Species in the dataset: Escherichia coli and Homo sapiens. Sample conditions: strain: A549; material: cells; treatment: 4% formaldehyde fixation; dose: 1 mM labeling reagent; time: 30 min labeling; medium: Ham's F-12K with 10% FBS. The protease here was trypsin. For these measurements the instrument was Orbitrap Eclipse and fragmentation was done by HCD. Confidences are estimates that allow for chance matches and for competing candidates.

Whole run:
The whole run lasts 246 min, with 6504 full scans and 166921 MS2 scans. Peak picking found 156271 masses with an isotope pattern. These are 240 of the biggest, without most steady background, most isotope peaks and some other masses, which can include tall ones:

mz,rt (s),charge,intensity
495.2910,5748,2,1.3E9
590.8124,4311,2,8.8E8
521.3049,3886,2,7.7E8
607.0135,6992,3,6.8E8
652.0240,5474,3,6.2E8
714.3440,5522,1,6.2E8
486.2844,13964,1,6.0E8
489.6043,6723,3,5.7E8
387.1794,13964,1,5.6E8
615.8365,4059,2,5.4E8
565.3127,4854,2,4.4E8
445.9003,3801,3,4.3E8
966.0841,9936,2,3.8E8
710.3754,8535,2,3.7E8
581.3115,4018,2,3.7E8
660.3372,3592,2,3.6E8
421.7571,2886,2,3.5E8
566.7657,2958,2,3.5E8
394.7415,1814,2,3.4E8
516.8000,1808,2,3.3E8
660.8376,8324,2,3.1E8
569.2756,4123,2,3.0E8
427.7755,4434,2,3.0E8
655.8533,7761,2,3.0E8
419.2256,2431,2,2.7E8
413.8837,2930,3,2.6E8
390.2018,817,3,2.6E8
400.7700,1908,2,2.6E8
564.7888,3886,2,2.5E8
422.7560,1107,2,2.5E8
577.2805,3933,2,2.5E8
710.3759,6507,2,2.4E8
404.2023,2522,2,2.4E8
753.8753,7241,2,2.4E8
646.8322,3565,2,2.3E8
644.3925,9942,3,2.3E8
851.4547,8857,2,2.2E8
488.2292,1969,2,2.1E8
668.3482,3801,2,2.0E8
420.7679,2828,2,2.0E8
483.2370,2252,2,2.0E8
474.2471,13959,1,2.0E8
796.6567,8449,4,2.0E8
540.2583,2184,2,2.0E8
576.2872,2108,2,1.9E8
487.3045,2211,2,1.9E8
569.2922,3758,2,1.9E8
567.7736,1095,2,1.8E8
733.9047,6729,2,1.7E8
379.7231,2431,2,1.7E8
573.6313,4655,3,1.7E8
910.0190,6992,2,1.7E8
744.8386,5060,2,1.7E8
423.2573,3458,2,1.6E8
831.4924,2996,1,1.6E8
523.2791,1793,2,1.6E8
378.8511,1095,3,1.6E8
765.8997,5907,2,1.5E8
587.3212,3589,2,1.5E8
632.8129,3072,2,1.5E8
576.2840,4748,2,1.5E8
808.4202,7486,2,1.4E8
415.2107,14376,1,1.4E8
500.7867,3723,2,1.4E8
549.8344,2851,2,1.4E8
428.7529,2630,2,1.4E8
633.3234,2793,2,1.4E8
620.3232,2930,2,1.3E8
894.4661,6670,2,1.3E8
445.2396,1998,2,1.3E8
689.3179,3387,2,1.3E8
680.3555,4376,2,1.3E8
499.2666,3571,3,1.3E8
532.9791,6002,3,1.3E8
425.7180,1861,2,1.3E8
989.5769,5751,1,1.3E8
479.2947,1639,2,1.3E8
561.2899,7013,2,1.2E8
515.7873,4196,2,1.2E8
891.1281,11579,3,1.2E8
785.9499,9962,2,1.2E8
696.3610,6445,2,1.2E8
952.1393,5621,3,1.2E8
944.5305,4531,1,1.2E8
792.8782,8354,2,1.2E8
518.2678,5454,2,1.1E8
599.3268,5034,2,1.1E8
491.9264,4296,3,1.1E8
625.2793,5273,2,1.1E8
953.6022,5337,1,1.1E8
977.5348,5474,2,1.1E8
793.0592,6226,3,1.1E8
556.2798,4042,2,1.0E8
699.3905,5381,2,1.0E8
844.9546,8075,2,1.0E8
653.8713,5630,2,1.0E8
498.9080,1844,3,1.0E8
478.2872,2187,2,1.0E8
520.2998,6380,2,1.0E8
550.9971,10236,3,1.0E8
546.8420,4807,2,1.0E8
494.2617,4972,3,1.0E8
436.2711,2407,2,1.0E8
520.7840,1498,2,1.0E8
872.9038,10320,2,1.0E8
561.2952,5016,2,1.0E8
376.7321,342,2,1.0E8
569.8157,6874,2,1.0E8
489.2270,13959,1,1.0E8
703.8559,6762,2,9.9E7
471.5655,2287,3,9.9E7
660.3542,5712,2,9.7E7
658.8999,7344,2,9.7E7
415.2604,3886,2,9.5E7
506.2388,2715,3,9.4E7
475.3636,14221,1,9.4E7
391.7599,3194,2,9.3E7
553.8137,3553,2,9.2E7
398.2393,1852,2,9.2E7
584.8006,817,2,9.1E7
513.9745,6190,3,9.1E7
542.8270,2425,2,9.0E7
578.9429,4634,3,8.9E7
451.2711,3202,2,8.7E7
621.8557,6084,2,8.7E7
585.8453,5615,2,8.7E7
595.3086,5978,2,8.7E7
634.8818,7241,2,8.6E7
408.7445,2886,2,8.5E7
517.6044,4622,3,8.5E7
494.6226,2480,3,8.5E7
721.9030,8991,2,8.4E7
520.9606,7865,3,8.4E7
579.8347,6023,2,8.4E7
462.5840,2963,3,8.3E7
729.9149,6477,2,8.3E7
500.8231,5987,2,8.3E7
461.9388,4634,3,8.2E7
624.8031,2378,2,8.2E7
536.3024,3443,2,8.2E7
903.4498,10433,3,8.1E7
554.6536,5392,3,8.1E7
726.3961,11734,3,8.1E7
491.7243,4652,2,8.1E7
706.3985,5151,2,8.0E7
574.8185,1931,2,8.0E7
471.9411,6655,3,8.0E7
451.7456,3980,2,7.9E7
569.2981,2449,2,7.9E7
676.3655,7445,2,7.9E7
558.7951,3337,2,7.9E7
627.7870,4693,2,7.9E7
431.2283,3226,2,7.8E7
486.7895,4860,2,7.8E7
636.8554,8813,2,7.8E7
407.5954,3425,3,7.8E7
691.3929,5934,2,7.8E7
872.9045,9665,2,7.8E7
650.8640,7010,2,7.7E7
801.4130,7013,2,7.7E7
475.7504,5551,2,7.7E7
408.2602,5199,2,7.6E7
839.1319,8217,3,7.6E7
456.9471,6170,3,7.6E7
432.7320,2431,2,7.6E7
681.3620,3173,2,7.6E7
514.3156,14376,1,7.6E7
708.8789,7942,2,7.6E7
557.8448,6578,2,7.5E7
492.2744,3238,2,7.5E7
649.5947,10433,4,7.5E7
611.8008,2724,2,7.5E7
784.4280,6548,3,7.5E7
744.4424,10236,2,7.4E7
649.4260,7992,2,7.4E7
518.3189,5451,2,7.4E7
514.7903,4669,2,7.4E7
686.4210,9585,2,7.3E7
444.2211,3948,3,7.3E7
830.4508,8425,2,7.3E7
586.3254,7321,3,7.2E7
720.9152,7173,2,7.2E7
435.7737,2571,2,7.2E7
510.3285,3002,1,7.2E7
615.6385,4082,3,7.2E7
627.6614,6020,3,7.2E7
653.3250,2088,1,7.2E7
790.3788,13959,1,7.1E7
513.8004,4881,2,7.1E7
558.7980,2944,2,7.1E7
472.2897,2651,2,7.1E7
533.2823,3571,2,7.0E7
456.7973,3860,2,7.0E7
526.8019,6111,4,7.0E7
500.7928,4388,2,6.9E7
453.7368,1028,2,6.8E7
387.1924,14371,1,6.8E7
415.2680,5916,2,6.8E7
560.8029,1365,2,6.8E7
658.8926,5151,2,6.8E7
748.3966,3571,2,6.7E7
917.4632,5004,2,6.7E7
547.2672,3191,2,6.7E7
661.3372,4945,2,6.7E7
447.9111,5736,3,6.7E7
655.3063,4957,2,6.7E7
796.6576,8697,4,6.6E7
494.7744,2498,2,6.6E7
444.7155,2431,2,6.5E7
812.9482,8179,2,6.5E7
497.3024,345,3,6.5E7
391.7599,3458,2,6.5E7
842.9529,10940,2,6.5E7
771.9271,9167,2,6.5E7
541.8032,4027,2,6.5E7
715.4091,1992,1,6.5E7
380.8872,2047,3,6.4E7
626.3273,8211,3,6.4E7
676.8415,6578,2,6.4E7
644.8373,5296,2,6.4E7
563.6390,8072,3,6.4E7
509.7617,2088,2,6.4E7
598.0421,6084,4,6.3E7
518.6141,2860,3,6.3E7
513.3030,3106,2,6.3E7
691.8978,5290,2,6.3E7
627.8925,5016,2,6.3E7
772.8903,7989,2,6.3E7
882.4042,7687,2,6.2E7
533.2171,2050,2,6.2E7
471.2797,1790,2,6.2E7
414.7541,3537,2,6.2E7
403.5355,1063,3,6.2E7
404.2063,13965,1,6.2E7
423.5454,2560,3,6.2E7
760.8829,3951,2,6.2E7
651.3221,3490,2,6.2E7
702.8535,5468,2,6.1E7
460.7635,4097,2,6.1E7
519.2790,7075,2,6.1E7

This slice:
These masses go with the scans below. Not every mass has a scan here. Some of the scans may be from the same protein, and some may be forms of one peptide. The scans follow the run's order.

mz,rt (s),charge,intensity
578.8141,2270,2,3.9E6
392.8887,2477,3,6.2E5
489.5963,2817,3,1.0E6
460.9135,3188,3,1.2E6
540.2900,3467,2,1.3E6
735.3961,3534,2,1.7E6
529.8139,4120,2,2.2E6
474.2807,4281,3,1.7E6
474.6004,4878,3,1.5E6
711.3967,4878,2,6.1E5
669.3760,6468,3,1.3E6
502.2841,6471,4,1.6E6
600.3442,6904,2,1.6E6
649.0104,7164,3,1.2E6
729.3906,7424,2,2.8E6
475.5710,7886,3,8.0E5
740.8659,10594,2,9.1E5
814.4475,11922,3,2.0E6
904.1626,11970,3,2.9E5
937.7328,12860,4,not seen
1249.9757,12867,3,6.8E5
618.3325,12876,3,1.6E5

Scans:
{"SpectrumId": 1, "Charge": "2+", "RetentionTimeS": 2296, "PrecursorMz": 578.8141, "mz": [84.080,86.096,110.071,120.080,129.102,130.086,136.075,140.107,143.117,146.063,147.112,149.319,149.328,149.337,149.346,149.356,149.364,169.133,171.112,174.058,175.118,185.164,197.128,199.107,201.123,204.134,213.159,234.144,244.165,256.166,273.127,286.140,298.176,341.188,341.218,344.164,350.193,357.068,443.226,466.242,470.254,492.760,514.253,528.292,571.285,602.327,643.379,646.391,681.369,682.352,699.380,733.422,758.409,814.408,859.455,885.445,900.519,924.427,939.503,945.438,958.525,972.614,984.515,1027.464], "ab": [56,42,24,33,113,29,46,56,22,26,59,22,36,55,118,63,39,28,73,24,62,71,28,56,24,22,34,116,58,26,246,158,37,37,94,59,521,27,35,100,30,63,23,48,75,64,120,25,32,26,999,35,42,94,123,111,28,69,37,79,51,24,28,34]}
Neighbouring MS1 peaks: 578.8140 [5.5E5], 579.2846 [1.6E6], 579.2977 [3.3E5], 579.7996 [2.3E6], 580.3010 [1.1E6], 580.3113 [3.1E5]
What it could be:
1. TPVTDPATGAVK, probability 90%
Protein: Very long-chain specific acyl-CoA dehydrogenase, mitochondrial (ACADVL, P49748)
Identified fragments: 147.11 = y1, 643.38 = y7, 758.41 = y8, 859.46 = y9, 958.53 = y10, 528.29 = y11++, 199.11 = b2, 298.18 = b3, 514.25 = b5, 682.35 = b7, 129.10 = y1-H2O, 130.09 = y1-NH3, 171.11 = a2, 84.08 = K-NH3 immonium

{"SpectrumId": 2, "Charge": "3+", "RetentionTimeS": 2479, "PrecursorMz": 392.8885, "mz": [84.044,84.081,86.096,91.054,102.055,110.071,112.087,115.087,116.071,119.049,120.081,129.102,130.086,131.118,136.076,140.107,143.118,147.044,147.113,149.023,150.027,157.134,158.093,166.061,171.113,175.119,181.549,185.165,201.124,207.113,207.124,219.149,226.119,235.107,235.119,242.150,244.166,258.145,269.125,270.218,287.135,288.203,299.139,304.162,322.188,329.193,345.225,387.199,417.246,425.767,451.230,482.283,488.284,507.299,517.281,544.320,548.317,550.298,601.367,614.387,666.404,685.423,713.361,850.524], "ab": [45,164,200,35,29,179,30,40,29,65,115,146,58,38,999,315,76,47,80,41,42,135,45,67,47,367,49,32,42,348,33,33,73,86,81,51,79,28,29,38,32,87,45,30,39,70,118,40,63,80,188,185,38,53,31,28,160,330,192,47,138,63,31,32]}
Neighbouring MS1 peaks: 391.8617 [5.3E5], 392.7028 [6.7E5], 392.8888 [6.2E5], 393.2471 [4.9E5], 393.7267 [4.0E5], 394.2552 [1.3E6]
What it could be:
1. YYK[+56.0262]K[+56.0262]HGIR, probability 90%
Protein: Aconitate hydratase, mitochondrial (ACO2, Q99798)
Identified fragments: 175.12 = y1, 288.20 = y2, 345.23 = y3, 482.28 = y4, 666.40 = y5, 850.52 = y6, 425.77 = y6++, 507.30 = y7++, 158.09 = y1-NH3, 299.14 = a2, 86.10 = L/I immonium, 110.07 = H immonium, 112.09 = R-NH3 immonium, 136.08 = Y immonium

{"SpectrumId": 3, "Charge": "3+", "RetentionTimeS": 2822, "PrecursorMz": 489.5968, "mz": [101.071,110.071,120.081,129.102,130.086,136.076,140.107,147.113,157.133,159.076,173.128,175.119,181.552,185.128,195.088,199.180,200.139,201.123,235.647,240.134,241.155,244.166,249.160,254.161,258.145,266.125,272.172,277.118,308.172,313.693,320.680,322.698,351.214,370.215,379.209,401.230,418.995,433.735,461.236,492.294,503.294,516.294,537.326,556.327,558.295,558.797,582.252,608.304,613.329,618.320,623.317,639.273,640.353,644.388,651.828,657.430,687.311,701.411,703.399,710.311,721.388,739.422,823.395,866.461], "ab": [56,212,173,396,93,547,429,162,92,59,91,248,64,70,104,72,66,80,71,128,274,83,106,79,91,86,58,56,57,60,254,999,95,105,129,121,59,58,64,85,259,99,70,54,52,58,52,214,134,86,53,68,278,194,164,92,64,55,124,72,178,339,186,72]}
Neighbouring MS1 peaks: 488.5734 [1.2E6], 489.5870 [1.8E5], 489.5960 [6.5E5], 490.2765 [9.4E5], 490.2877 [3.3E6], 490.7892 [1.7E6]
What it could be:
1. LAGHLSEDPRFPK, probability 99%
Protein: Sulfhydryl oxidase 2 (QSOX2, Q6ZRP7)
Identified fragments: 147.11 = y1, 244.17 = y2, 644.39 = y5, 322.70 = y5++, 185.13 = b2, 379.21 = b4, 492.29 = b5, 823.40 = b8, 129.10 = y1-H2O, 130.09 = y1-NH3, 651.83 = b12-H2O++, 157.13 = a2, 351.21 = a4, 266.13 = internal AGH, 308.17 = internal GHL, 401.23 = internal PRF, 110.07 = H immonium, 120.08 = F immonium

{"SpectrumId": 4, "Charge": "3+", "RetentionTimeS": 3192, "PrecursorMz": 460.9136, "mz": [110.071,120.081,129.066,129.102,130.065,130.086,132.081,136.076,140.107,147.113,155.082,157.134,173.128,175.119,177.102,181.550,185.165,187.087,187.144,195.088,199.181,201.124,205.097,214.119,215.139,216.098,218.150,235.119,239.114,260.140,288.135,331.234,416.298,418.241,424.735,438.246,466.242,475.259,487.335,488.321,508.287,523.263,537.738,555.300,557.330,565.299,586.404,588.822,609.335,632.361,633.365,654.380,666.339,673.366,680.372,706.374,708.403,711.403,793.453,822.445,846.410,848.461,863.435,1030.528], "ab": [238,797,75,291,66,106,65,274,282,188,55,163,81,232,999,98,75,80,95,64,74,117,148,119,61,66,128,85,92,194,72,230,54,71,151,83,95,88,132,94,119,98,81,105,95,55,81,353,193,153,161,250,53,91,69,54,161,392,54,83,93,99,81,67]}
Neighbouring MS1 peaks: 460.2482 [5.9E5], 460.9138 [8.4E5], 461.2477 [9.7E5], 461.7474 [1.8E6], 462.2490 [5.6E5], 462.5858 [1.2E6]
What it could be:
1. GFGGITHGPPEK[+56.0262]K, probability 90%
Protein: Very long-chain specific acyl-CoA dehydrogenase, mitochondrial (ACADVL, P49748)
Identified fragments: 147.11 = y1, 331.23 = y2, 557.33 = y4, 654.38 = y5, 711.40 = y6, 848.46 = y7, 424.74 = y7++, 475.26 = y8++, 588.82 = y11++, 205.10 = b2, 129.10 = y1-H2O, 130.09 = y1-NH3, 187.09 = b2-H2O, 177.10 = a2, 155.08 = internal GP, 187.14 = internal IT-CO, 195.09 = internal HG, 215.14 = internal IT, 239.11 = internal TH, 110.07 = H immonium, 120.08 = F immonium

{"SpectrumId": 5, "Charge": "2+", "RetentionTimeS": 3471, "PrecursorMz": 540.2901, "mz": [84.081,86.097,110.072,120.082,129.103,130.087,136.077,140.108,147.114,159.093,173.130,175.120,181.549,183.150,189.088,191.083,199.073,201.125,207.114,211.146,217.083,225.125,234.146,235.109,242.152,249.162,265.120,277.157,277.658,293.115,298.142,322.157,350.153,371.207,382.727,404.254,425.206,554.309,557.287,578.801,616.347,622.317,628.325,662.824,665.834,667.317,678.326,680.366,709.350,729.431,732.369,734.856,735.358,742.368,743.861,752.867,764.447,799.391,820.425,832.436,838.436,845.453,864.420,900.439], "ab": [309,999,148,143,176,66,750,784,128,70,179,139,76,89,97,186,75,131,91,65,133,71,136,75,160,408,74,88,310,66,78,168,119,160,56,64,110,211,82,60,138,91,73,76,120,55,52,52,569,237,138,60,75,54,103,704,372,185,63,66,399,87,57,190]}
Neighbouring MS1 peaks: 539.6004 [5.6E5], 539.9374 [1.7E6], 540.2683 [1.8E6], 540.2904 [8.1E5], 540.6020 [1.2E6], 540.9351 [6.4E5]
What it could be:
1. GK[+56.0262]GTFESGLK, probability 40%
2. none of these, probability 60%
Protein: Succinate--CoA ligase [ADP-forming] subunit beta, mitochondrial (SUCLA2, Q9P2R7), if the peptide is right
Identified fragments: 147.11 = y1, 404.25 = y4, 680.37 = y6, 838.44 = y8, 242.15 = b2, 129.10 = y1-H2O, 130.09 = y1-NH3, 820.43 = y8-H2O, 225.13 = b2-NH3, 84.08 = K-NH3 immonium, 86.10 = L/I immonium, 120.08 = F immonium

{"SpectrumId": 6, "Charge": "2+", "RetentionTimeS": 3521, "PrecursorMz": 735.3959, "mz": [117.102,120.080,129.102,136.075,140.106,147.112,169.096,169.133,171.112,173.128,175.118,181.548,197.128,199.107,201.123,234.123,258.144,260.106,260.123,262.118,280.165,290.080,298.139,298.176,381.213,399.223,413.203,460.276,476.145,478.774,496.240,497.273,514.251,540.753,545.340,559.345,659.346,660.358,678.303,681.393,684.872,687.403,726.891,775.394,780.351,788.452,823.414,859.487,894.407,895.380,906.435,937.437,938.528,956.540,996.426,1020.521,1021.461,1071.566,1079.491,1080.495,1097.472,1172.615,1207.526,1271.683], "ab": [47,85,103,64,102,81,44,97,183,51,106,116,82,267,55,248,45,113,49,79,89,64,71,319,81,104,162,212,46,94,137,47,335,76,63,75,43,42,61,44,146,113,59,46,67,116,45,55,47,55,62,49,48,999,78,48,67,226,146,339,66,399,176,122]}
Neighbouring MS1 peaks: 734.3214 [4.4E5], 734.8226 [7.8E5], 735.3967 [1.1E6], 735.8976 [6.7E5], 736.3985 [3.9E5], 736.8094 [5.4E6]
Relative to scan 1, the neutral mass is about 313.16 Da heavier. Recurring here: scan 1's b2, b3, b5 and y1. Shifted by that mass, divided by the ion's charge: that scan's y7 to 956.54 (y9 here), y8 to 1071.57 (y10 here), y9 to 1172.62 (y11 here), y10 to 1271.68 (y12 here), y11++ to 684.87 (y13++ here).
What it could be:
1. TPVTDPATGAVK[+56.0262]EK, probability 90%
Protein: Very long-chain specific acyl-CoA dehydrogenase, mitochondrial (ACADVL, P49748)
Identified fragments: 147.11 = y1, 460.28 = y3, 559.35 = y4, 687.40 = y6, 788.45 = y7, 859.49 = y8, 956.54 = y9, 478.77 = y9++, 1071.57 = y10, 1172.62 = y11, 1271.68 = y12, 684.87 = y13++, 199.11 = b2, 298.18 = b3, 399.22 = b4, 514.25 = b5, 129.10 = y1-H2O, 258.14 = y2-H2O, 938.53 = y9-H2O, 280.17 = b3-H2O, 381.21 = b4-H2O, 496.24 = b5-H2O, 171.11 = a2, 169.10 = internal PA, 169.13 = internal PV-CO, 173.13 = internal VT-CO, 197.13 = internal PV, 201.12 = internal VT, 413.20 = internal PVTD, 497.27 = internal PATGAV

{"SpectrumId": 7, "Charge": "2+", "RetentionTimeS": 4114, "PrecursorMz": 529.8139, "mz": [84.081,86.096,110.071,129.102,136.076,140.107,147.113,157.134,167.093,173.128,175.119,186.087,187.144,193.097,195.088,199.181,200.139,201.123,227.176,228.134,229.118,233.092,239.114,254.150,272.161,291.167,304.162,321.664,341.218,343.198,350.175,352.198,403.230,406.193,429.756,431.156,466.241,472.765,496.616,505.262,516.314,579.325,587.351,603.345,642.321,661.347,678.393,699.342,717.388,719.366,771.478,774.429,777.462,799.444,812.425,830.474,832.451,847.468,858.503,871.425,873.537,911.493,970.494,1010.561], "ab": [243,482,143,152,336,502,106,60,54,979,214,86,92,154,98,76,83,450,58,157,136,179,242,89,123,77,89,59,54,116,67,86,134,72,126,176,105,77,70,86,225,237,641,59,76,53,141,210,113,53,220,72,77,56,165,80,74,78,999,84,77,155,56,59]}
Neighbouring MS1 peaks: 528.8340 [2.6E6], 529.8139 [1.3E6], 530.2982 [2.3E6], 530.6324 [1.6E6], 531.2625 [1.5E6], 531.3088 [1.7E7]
What it could be:
1. SISK[+56.0262]ALVER, probability 90%
Protein: Very long-chain specific acyl-CoA dehydrogenase, mitochondrial (ACADVL, P49748)
Identified fragments: 175.12 = y1, 304.16 = y2, 403.23 = y3, 516.31 = y4, 587.35 = y5, 771.48 = y6, 858.50 = y7, 429.76 = y7++, 201.12 = b2, 272.16 = b5++, 173.13 = a2, 229.12 = internal VE, 343.20 = internal SK[+56.0262]A, 86.10 = L/I immonium

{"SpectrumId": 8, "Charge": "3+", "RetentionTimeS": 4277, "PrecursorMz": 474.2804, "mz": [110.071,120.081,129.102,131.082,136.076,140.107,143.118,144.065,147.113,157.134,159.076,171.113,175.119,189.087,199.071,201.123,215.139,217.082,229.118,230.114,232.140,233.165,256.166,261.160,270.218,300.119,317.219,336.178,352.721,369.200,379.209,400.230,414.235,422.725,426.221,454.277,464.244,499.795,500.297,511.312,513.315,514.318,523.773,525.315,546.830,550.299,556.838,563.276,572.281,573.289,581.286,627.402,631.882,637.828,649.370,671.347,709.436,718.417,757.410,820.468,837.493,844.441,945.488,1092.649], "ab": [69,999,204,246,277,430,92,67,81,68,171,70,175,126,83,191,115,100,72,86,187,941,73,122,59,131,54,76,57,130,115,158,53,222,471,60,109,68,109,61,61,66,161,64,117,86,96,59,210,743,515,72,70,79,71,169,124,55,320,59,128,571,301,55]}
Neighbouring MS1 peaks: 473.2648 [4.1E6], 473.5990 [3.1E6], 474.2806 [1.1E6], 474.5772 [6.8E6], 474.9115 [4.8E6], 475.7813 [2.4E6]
What it could be:
1. SAAVAK[+56.0262]QALAHGLK, probability 40%
2. none of these, probability 60%
Protein: Aconitate hydratase, mitochondrial (ACO2, Q99798), if the peptide is right
Identified fragments: 147.11 = y1, 317.22 = y3, 454.28 = y4, 525.32 = y5, 709.44 = y7, 837.49 = y8, 511.31 = y9++, 1092.65 = y10, 546.83 = y10++, 631.88 = y12++, 159.08 = b2, 230.11 = b3, 129.10 = y1-H2O, 820.47 = y8-NH3, 131.08 = a2, 110.07 = H immonium

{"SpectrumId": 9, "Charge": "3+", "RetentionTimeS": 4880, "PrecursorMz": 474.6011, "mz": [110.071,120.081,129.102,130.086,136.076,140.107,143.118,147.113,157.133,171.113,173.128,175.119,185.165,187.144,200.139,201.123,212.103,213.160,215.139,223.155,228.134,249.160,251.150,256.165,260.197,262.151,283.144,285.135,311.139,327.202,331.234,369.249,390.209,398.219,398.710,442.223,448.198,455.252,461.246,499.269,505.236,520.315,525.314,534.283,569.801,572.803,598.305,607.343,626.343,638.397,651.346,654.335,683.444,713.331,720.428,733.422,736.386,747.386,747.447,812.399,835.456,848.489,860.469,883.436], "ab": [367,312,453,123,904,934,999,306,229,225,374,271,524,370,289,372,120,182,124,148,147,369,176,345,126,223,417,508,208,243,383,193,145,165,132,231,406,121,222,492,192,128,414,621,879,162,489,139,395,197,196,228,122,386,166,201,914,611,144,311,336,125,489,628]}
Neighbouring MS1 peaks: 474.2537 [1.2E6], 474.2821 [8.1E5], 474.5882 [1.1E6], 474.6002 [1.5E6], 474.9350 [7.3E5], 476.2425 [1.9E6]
What it could be:
1. GIIAK[+56.0262]AVDHATNR, probability 90%
Protein: Very long-chain specific acyl-CoA dehydrogenase, mitochondrial (ACADVL, P49748)
Identified fragments: 175.12 = y1, 390.21 = y3, 461.25 = y4, 598.31 = y5, 713.33 = y6, 812.40 = y7, 883.44 = y8, 442.22 = y8++, 534.28 = y9++, 569.80 = y10++, 626.34 = y11++, 171.11 = b2, 143.12 = a2, 327.20 = internal AK[+56.0262]A, 369.25 = internal IAK[+56.0262], 110.07 = H immonium

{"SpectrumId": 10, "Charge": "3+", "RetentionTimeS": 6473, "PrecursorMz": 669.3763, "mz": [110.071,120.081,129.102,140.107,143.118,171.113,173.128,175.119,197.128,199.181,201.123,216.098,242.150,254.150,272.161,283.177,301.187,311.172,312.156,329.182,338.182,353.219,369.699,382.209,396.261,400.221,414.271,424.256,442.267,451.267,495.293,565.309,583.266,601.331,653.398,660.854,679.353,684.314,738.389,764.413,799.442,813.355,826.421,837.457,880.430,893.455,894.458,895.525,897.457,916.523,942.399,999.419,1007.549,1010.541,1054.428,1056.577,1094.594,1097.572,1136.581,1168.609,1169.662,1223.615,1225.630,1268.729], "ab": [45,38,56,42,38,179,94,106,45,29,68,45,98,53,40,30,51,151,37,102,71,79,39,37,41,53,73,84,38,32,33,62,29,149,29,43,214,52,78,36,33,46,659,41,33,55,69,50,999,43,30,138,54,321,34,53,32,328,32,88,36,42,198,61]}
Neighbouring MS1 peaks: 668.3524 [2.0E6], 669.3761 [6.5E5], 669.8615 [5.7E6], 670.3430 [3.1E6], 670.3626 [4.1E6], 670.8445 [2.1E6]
What it could be:
1. RAGLGSGLSLSGLVHPELSR, probability 90%
Protein: Very long-chain specific acyl-CoA dehydrogenase, mitochondrial (ACADVL, P49748)
Identified fragments: 175.12 = y1, 601.33 = y5, 738.39 = y6, 369.70 = y6++, 837.46 = y7, 1094.59 = y10, 799.44 = b9, 400.22 = b9++, 1056.58 = b12, 1169.66 = b13, 1268.73 = b14, 110.07 = H immonium
Likely co-fragmented peptide: LGASLAFNNIYR/2 at m/z 669.86, with 171.11 = b2, 242.15 = b3, 329.18 = b4, 338.18 = y2, 442.27 = b5, 451.27 = y3, 565.31 = y4, 679.35 = y5, 826.42 = y6, 897.46 = y7, 1010.54 = y8, 1097.57 = y9, 1168.61 = y10, 1225.63 = y11

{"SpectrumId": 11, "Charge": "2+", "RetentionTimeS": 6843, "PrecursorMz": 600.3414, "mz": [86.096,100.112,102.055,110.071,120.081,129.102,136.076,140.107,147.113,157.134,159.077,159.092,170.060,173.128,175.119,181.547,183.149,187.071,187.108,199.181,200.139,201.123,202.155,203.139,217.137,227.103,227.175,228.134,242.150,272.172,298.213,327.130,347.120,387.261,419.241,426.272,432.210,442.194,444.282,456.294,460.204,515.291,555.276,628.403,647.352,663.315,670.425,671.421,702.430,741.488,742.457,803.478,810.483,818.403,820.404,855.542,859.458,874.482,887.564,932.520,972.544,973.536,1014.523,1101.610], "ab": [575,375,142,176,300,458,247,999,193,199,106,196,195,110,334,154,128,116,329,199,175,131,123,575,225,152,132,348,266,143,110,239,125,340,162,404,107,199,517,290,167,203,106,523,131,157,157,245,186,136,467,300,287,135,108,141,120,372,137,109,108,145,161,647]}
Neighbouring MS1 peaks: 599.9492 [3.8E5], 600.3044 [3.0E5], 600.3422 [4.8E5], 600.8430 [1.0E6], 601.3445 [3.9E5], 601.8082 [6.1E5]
What it could be:
1. LGPETGLLFPR, probability 95%
Protein: Methionine--tRNA ligase, mitochondrial (MARS2, Q96GW9)
Identified fragments: 175.12 = y1, 272.17 = y2, 419.24 = y3, 702.43 = y6, 803.48 = y7, 932.52 = y8, 515.29 = y9++, 555.28 = b6, 86.10 = L/I immonium, 102.06 = E immonium, 120.08 = F immonium

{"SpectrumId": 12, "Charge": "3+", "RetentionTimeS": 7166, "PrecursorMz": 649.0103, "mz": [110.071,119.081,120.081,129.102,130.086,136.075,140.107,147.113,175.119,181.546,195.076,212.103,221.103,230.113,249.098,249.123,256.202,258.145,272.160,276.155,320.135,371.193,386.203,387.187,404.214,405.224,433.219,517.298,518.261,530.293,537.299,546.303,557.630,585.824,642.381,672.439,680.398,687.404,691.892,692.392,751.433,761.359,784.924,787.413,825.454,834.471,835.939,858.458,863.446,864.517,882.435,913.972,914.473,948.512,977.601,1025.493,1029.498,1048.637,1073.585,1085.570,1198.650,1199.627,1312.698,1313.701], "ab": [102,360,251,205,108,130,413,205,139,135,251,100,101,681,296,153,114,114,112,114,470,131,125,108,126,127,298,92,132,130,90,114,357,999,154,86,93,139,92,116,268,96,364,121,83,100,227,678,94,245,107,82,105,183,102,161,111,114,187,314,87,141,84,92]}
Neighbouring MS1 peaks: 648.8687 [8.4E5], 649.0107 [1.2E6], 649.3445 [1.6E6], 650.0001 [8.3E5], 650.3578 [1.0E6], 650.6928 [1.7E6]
What it could be:
1. TQFGEK[+56.0262]IHNFGLIQEK, probability 90%
Protein: Very long-chain specific acyl-CoA dehydrogenase, mitochondrial (ACADVL, P49748)
Identified fragments: 147.11 = y1, 276.16 = y2, 404.21 = y3, 517.30 = y4, 687.40 = y6, 834.47 = y7, 948.51 = y8, 1085.57 = y9, 1198.65 = y10, 691.89 = y11++, 784.92 = y13++, 858.46 = y14++, 230.11 = b2, 129.10 = y1-H2O, 130.09 = y1-NH3, 258.15 = y2-H2O, 386.20 = y3-H2O, 387.19 = y3-NH3, 913.97 = y15-NH3++, 212.10 = b2-H2O, 371.19 = internal GEK[+56.0262], 518.26 = internal FGEK[+56.0262], 110.07 = H immonium, 120.08 = F immonium, 692.39 = y11++ isotope, 914.47 = y15-NH3++ isotope

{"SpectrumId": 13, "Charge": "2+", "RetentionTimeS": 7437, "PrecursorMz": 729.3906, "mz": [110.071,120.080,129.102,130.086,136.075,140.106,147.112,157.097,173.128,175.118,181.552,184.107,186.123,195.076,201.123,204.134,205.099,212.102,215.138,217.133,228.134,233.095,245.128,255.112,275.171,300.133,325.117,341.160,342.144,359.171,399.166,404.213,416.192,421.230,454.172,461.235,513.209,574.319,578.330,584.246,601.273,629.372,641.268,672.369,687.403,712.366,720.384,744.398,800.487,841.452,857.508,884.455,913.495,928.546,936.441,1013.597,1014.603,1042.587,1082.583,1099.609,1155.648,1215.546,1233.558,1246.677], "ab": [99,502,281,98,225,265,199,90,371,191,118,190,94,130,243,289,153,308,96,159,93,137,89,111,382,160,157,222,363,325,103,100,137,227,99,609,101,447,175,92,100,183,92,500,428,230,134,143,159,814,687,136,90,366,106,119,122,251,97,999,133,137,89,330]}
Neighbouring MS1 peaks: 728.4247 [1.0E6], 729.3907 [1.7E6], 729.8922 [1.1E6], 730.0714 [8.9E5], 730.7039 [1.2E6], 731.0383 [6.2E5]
What it could be:
1. NPFGNAGLLLGEAGK, probability 99%
Protein: Very long-chain specific acyl-CoA dehydrogenase, mitochondrial (ACADVL, P49748)
Identified fragments: 147.11 = y1, 204.13 = y2, 275.17 = y3, 404.21 = y4, 461.24 = y5, 574.32 = y6, 687.40 = y7, 800.49 = y8, 857.51 = y9, 928.55 = y10, 1042.59 = y11, 1099.61 = y12, 1246.68 = y13, 672.37 = y14++, 212.10 = b2, 359.17 = b3, 416.19 = b4, 601.27 = b6, 884.46 = b9, 129.10 = y1-H2O, 130.09 = y1-NH3, 186.12 = y2-H2O, 1082.58 = y12-NH3, 195.08 = b2-NH3, 341.16 = b3-H2O, 342.14 = b3-NH3, 399.17 = b4-NH3, 513.21 = b5-NH3, 584.25 = b6-NH3, 641.27 = b7-NH3, 184.11 = a2, 720.38 = precursor-H2O++, 217.13 = internal PF-CO, 245.13 = internal PF, 120.08 = F immonium
Likely co-fragmented peptide: SLTMSGHVGFESLPDQLVNR/3 at m/z 729.70, with 175.12 = y1, 201.12 = b2, 629.37 = y5, 744.40 = y6, 841.45 = y7, 1233.56 = b12

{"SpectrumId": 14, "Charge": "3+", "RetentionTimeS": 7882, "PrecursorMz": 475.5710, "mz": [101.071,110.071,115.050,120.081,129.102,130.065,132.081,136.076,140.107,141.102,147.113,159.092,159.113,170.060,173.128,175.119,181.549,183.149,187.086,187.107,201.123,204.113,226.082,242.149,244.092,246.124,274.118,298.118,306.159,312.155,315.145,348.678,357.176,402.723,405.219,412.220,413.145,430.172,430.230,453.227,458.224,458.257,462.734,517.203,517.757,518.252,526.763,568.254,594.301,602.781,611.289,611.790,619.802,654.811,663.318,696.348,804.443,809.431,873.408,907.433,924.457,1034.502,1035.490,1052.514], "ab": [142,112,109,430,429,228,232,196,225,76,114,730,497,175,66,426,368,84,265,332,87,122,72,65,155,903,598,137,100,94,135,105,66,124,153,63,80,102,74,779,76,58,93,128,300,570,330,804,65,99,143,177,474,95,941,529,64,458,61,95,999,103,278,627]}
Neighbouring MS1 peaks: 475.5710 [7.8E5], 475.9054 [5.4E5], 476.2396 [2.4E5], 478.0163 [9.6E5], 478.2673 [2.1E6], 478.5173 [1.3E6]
What it could be:
1. VSWQDLKDFMR, probability 99%
Protein: Serine/arginine-rich splicing factor 5 (SRSF5, Q13243)
Identified fragments: 175.12 = y1, 306.16 = y2, 453.23 = y3, 568.25 = y4, 696.35 = y5, 348.68 = y5++, 809.43 = y6, 405.22 = y6++, 924.46 = y7, 462.73 = y7++, 1052.51 = y8, 526.76 = y8++, 619.80 = y9++, 663.32 = y10++, 187.11 = b2, 907.43 = y7-NH3, 1034.50 = y8-H2O, 1035.49 = y8-NH3, 517.76 = y8-H2O++, 518.25 = y8-NH3++, 611.29 = y9-NH3++, 654.81 = y10-NH3++, 159.11 = a2, 244.09 = internal QD, 246.12 = internal SW-CO, 274.12 = internal SW, 315.15 = internal WQ, 357.18 = internal QDL, 430.17 = internal WQD, 517.20 = internal SWQD, 101.07 = Q immonium, 120.08 = F immonium, 159.09 = W immonium, 611.79 = y9-NH3++ isotope

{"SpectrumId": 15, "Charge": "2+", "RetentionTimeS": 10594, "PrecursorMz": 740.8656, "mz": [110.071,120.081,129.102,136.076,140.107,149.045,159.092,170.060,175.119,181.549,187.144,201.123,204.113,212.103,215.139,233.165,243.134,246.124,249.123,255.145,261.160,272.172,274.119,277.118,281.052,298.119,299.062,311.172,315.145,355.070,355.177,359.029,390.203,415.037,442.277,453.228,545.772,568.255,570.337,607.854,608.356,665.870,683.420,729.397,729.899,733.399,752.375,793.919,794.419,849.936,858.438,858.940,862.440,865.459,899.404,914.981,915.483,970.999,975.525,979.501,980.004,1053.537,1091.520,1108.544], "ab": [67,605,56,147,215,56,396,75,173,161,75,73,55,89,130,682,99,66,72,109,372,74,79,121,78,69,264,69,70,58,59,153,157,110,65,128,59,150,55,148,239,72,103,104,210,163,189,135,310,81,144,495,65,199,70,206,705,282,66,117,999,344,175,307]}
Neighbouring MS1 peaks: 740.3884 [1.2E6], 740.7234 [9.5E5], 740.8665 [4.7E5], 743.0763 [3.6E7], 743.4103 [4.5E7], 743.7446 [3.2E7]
Relative to scan 14, the neutral mass is about 56.03 Da heavier. Shared peaks include scan 14's y1, y3 and y4. Moved by the same mass: that scan's y5 to 752.38, y6 to 865.46, y8 to 1108.54.
What it could be:
1. VSWQDLK[+56.0262]DFMR, probability 90%
Protein: Serine/arginine-rich splicing factor 5 (SRSF5, Q13243)
Identified fragments: 175.12 = y1, 453.23 = y3, 568.26 = y4, 752.38 = y5, 865.46 = y6, 1108.54 = y8, 1091.52 = y8-NH3, 545.77 = y8-H2O++, 355.18 = b3-H2O, 120.08 = F immonium, 159.09 = W immonium

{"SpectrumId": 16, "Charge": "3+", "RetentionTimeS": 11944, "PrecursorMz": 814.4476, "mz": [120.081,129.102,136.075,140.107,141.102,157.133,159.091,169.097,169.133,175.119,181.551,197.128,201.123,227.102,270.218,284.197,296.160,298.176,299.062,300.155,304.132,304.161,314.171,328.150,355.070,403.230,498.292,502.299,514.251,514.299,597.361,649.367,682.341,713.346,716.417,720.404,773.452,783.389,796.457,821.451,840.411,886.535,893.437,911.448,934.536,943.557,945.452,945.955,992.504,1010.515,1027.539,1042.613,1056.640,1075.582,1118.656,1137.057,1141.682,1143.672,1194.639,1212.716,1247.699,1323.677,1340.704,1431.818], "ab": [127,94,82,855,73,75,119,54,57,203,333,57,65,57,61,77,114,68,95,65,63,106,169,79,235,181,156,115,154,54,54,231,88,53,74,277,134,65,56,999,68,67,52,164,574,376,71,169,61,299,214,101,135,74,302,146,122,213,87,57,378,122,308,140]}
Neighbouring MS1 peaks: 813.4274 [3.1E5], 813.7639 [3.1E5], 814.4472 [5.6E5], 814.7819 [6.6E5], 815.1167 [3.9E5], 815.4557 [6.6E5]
Compared with scan 6, the neutral mass is about 971.54 Da heavier. Recurring here: that scan's b3 and b5. Shifted by that mass: that scan's y1 to 1118.66 (y9 here), y3 to 1431.82 (y11 here).
What it could be:
1. TPVTDPATGAVK[+56.0262]EK[+56.0262]ITAFVVER, probability 90%
Protein: Very long-chain specific acyl-CoA dehydrogenase, mitochondrial (ACADVL, P49748)
Identified fragments: 175.12 = y1, 304.16 = y2, 403.23 = y3, 502.30 = y4, 649.37 = y5, 720.40 = y6, 821.45 = y7, 934.54 = y8, 1118.66 = y9, 1247.70 = y10, 1431.82 = y11, 716.42 = y11++, 298.18 = b3, 514.25 = b5, 682.34 = b7, 783.39 = b8, 840.41 = b9, 911.45 = b10, 1010.52 = b11, 1194.64 = b12, 1323.68 = b13, 893.44 = b10-H2O, 992.50 = b11-H2O, 141.10 = internal PA-CO, 169.10 = internal PA, 169.13 = internal PV-CO, 197.13 = internal PV, 201.12 = internal VT, 284.20 = internal VK[+56.0262], 296.16 = internal K[+56.0262]E-H2O, 314.17 = internal K[+56.0262]E, 498.29 = internal K[+56.0262]EK[+56.0262], 597.36 = internal VK[+56.0262]EK[+56.0262], 120.08 = F immonium

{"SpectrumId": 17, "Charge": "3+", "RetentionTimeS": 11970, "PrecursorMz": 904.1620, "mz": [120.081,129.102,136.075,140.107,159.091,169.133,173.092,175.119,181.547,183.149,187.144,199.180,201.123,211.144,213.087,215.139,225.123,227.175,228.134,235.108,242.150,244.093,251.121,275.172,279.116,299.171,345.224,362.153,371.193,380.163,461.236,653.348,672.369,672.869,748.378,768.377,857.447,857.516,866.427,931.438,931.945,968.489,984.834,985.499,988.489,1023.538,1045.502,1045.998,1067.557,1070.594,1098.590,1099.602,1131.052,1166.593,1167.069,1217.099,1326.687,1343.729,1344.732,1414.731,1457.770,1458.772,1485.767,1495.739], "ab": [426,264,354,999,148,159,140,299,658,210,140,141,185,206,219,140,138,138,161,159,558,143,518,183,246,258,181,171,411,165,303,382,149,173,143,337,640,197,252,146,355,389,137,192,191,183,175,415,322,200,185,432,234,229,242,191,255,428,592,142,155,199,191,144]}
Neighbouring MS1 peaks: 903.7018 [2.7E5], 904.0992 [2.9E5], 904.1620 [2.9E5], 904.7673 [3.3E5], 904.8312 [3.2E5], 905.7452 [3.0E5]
What it could be:
1. GK[+56.0262]ELSGLGSALK[+56.0262]NPFGNAGLLLGEAGK, probability 40%
2. none of these, probability 60%
Protein: Very long-chain specific acyl-CoA dehydrogenase, mitochondrial (ACADVL, P49748), if the peptide is right
Identified fragments: 275.17 = y3, 461.24 = y5, 857.52 = y9, 1099.60 = y12, 1343.73 = y14, 672.37 = y14++, 1457.77 = y15, 1070.59 = y22++, 242.15 = b2, 371.19 = b3, 129.10 = y1-H2O, 225.12 = b2-NH3, 228.13 = internal GLG, 120.08 = F immonium, 672.87 = y14++ isotope, 1344.73 = y14 isotope, 1458.77 = y15 isotope

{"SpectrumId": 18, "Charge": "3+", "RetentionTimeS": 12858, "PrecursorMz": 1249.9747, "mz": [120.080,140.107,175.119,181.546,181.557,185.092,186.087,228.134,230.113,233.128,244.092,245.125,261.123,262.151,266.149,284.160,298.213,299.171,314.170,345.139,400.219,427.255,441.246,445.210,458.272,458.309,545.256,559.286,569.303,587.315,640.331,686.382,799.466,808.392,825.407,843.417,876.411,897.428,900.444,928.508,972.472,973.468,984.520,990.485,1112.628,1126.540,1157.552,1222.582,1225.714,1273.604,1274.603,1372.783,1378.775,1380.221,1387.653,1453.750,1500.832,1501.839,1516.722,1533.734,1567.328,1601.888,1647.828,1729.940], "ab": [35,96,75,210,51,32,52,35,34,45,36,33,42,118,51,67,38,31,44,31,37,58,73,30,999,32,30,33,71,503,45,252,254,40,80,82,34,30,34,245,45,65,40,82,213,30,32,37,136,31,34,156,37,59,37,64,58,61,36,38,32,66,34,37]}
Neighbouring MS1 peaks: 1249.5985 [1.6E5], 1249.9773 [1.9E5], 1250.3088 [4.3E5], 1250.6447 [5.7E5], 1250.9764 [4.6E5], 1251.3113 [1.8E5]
What it could be:
1. GQLTTDQVFPYPSVLNEEQTQFLK[+56.0262]ELVEPVSR, probability 90%
Protein: Very long-chain specific acyl-CoA dehydrogenase, mitochondrial (ACADVL, P49748)
Identified fragments: 175.12 = y1, 262.15 = y2, 458.27 = y4, 587.32 = y5, 686.38 = y6, 799.47 = y7, 928.51 = y8, 1112.63 = y9, 1225.71 = y10, 1372.78 = y11, 1500.83 = y12, 1601.89 = y13, 1729.94 = y14, 186.09 = b2, 299.17 = b3, 400.22 = b4, 843.42 = b8, 990.49 = b9, 245.13 = y2-NH3, 441.25 = y4-NH3, 569.30 = y5-H2O, 825.41 = b8-H2O, 972.47 = b9-H2O, 973.47 = b9-NH3, 1516.72 = b14-NH3, 185.09 = internal PS, 228.13 = internal QV, 230.11 = internal QT, 233.13 = internal PY-CO, 244.09 = internal DQ, 261.12 = internal PY, 266.15 = internal PSV-H2O, 284.16 = internal PSV, 298.21 = internal LK[+56.0262], 314.17 = internal K[+56.0262]E, 345.14 = internal TDQ, 427.26 = internal LK[+56.0262]E, 445.21 = internal PYPS, 640.33 = internal PSVLNE, 120.08 = F immonium, 1501.84 = y12 isotope

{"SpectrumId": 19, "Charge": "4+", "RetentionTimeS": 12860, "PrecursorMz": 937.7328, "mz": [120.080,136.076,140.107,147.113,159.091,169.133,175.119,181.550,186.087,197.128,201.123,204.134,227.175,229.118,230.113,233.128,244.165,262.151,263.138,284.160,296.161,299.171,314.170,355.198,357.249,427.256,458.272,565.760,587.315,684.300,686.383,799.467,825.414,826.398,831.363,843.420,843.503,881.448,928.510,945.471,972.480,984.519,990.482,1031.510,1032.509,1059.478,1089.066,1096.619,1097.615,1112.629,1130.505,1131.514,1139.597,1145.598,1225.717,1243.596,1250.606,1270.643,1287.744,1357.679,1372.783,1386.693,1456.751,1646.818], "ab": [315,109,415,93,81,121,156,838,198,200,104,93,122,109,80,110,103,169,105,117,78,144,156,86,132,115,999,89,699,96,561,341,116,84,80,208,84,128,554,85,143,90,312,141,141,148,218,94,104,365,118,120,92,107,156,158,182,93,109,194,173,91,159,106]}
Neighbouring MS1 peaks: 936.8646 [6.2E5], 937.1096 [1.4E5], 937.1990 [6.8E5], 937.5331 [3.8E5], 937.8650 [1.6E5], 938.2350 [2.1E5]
Same neutral mass as scan 18, in a different charge state and at about the same time. Shared peaks include that scan's y4, y5, y6, y7, y8, y9, y10 and y11.
What it could be:
1. GQLTTDQVFPYPSVLNEEQTQFLK[+56.0262]ELVEPVSR, probability 90%
Protein: Very long-chain specific acyl-CoA dehydrogenase, mitochondrial (ACADVL, P49748)
Identified fragments: 175.12 = y1, 262.15 = y2, 458.27 = y4, 587.32 = y5, 686.38 = y6, 799.47 = y7, 928.51 = y8, 1112.63 = y9, 1225.72 = y10, 1372.78 = y11, 186.09 = b2, 299.17 = b3, 843.42 = b8, 990.48 = b9, 1250.61 = b11, 825.41 = b8-H2O, 826.40 = b8-NH3, 972.48 = b9-H2O, 169.13 = internal PV-CO, 197.13 = internal PV, 201.12 = internal VE-CO, 229.12 = internal VE, 230.11 = internal QT, 284.16 = internal PSV, 296.16 = internal K[+56.0262]E-H2O, 314.17 = internal K[+56.0262]E, 427.26 = internal LK[+56.0262]E, 120.08 = F immonium, 136.08 = Y immonium

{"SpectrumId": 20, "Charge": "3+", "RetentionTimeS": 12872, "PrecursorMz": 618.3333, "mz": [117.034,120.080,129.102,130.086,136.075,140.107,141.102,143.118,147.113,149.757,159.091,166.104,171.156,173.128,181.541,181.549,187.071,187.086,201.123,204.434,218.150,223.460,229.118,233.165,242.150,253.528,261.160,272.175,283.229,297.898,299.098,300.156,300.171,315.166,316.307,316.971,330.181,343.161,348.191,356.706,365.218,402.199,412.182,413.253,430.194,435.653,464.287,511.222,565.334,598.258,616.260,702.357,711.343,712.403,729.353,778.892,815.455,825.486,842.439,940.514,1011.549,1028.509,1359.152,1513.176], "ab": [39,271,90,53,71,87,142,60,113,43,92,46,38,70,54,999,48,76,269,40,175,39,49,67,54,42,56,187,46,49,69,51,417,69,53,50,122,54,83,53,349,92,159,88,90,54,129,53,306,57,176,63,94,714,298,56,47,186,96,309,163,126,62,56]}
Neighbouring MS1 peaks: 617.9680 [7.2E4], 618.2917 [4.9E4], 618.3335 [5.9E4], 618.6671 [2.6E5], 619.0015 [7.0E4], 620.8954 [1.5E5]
What it could be:
1. LWISN[+0.9840]GGLADIFTVFAK, probability 95%
Protein: Very long-chain specific acyl-CoA dehydrogenase, mitochondrial (ACADVL, P49748)
Identified fragments: 147.11 = y1, 218.15 = y2, 365.22 = y3, 464.29 = y4, 565.33 = y5, 712.40 = y6, 356.71 = y6++, 825.49 = y7, 940.51 = y8, 1011.55 = y9, 300.17 = b2, 413.25 = b3, 729.35 = b7, 842.44 = b8, 1028.51 = b10, 129.10 = y1-H2O, 130.09 = y1-NH3, 201.12 = y2-NH3, 348.19 = y3-NH3, 711.34 = b7-H2O, 272.18 = a2, 187.07 = internal AD, 229.12 = internal DI, 233.17 = internal IF-CO, 242.15 = internal GLA, 261.16 = internal IF, 300.16 = internal LAD, 343.16 = internal N[+0.9840]GGL, 120.08 = F immonium, 159.09 = W immonium

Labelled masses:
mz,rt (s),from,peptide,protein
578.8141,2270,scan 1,TPVTDPATGAVK,ACADVL
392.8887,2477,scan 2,YYK[+56.0262]K[+56.0262]HGIR,ACO2
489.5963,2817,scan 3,LAGHLSEDPRFPK,QSOX2
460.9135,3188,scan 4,GFGGITHGPPEK[+56.0262]K,ACADVL
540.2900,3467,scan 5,GK[+56.0262]GTFESGLK (only a guess),"SUCLA2, if the peptide is right"
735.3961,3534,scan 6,TPVTDPATGAVK[+56.0262]EK,ACADVL
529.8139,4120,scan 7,SISK[+56.0262]ALVER,ACADVL
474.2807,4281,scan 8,SAAVAK[+56.0262]QALAHGLK (only a guess),"ACO2, if the peptide is right"
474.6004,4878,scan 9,GIIAK[+56.0262]AVDHATNR,ACADVL
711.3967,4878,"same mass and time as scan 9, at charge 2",GIIAK[+56.0262]AVDHATNR,ACADVL
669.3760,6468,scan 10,RAGLGSGLSLSGLVHPELSR,ACADVL
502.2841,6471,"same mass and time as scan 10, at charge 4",RAGLGSGLSLSGLVHPELSR,ACADVL
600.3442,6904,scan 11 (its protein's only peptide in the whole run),LGPETGLLFPR,MARS2 (rests on one peptide)
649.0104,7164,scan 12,TQFGEK[+56.0262]IHNFGLIQEK,ACADVL
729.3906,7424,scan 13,NPFGNAGLLLGEAGK,ACADVL
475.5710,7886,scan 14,VSWQDLKDFMR,SRSF5
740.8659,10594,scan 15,VSWQDLK[+56.0262]DFMR,SRSF5
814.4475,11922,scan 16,TPVTDPATGAVK[+56.0262]EK[+56.0262]ITAFVVER,ACADVL
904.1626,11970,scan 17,GK[+56.0262]ELSGLGSALK[+56.0262]NPFGNAGLLLGEAGK (only a guess),"ACADVL, if the peptide is right"
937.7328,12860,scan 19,GQLTTDQVFPYPSVLNEEQTQFLK[+56.0262]ELVEPVSR,ACADVL
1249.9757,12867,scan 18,GQLTTDQVFPYPSVLNEEQTQFLK[+56.0262]ELVEPVSR,ACADVL
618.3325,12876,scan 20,LWISN[+0.9840]GGLADIFTVFAK,ACADVL

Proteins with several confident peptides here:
- Scans 1, 4, 6, 7, 9, 10, 12, 13, 16, 18, 19 and 20: 11 peptides of Very long-chain specific acyl-CoA dehydrogenase, mitochondrial (ACADVL, P49748). These scans cover residues 80-111, 248-299, 354-382, 493-507, 512-531 and 636-644 of its 655 residues. Scan 17 may belong here too.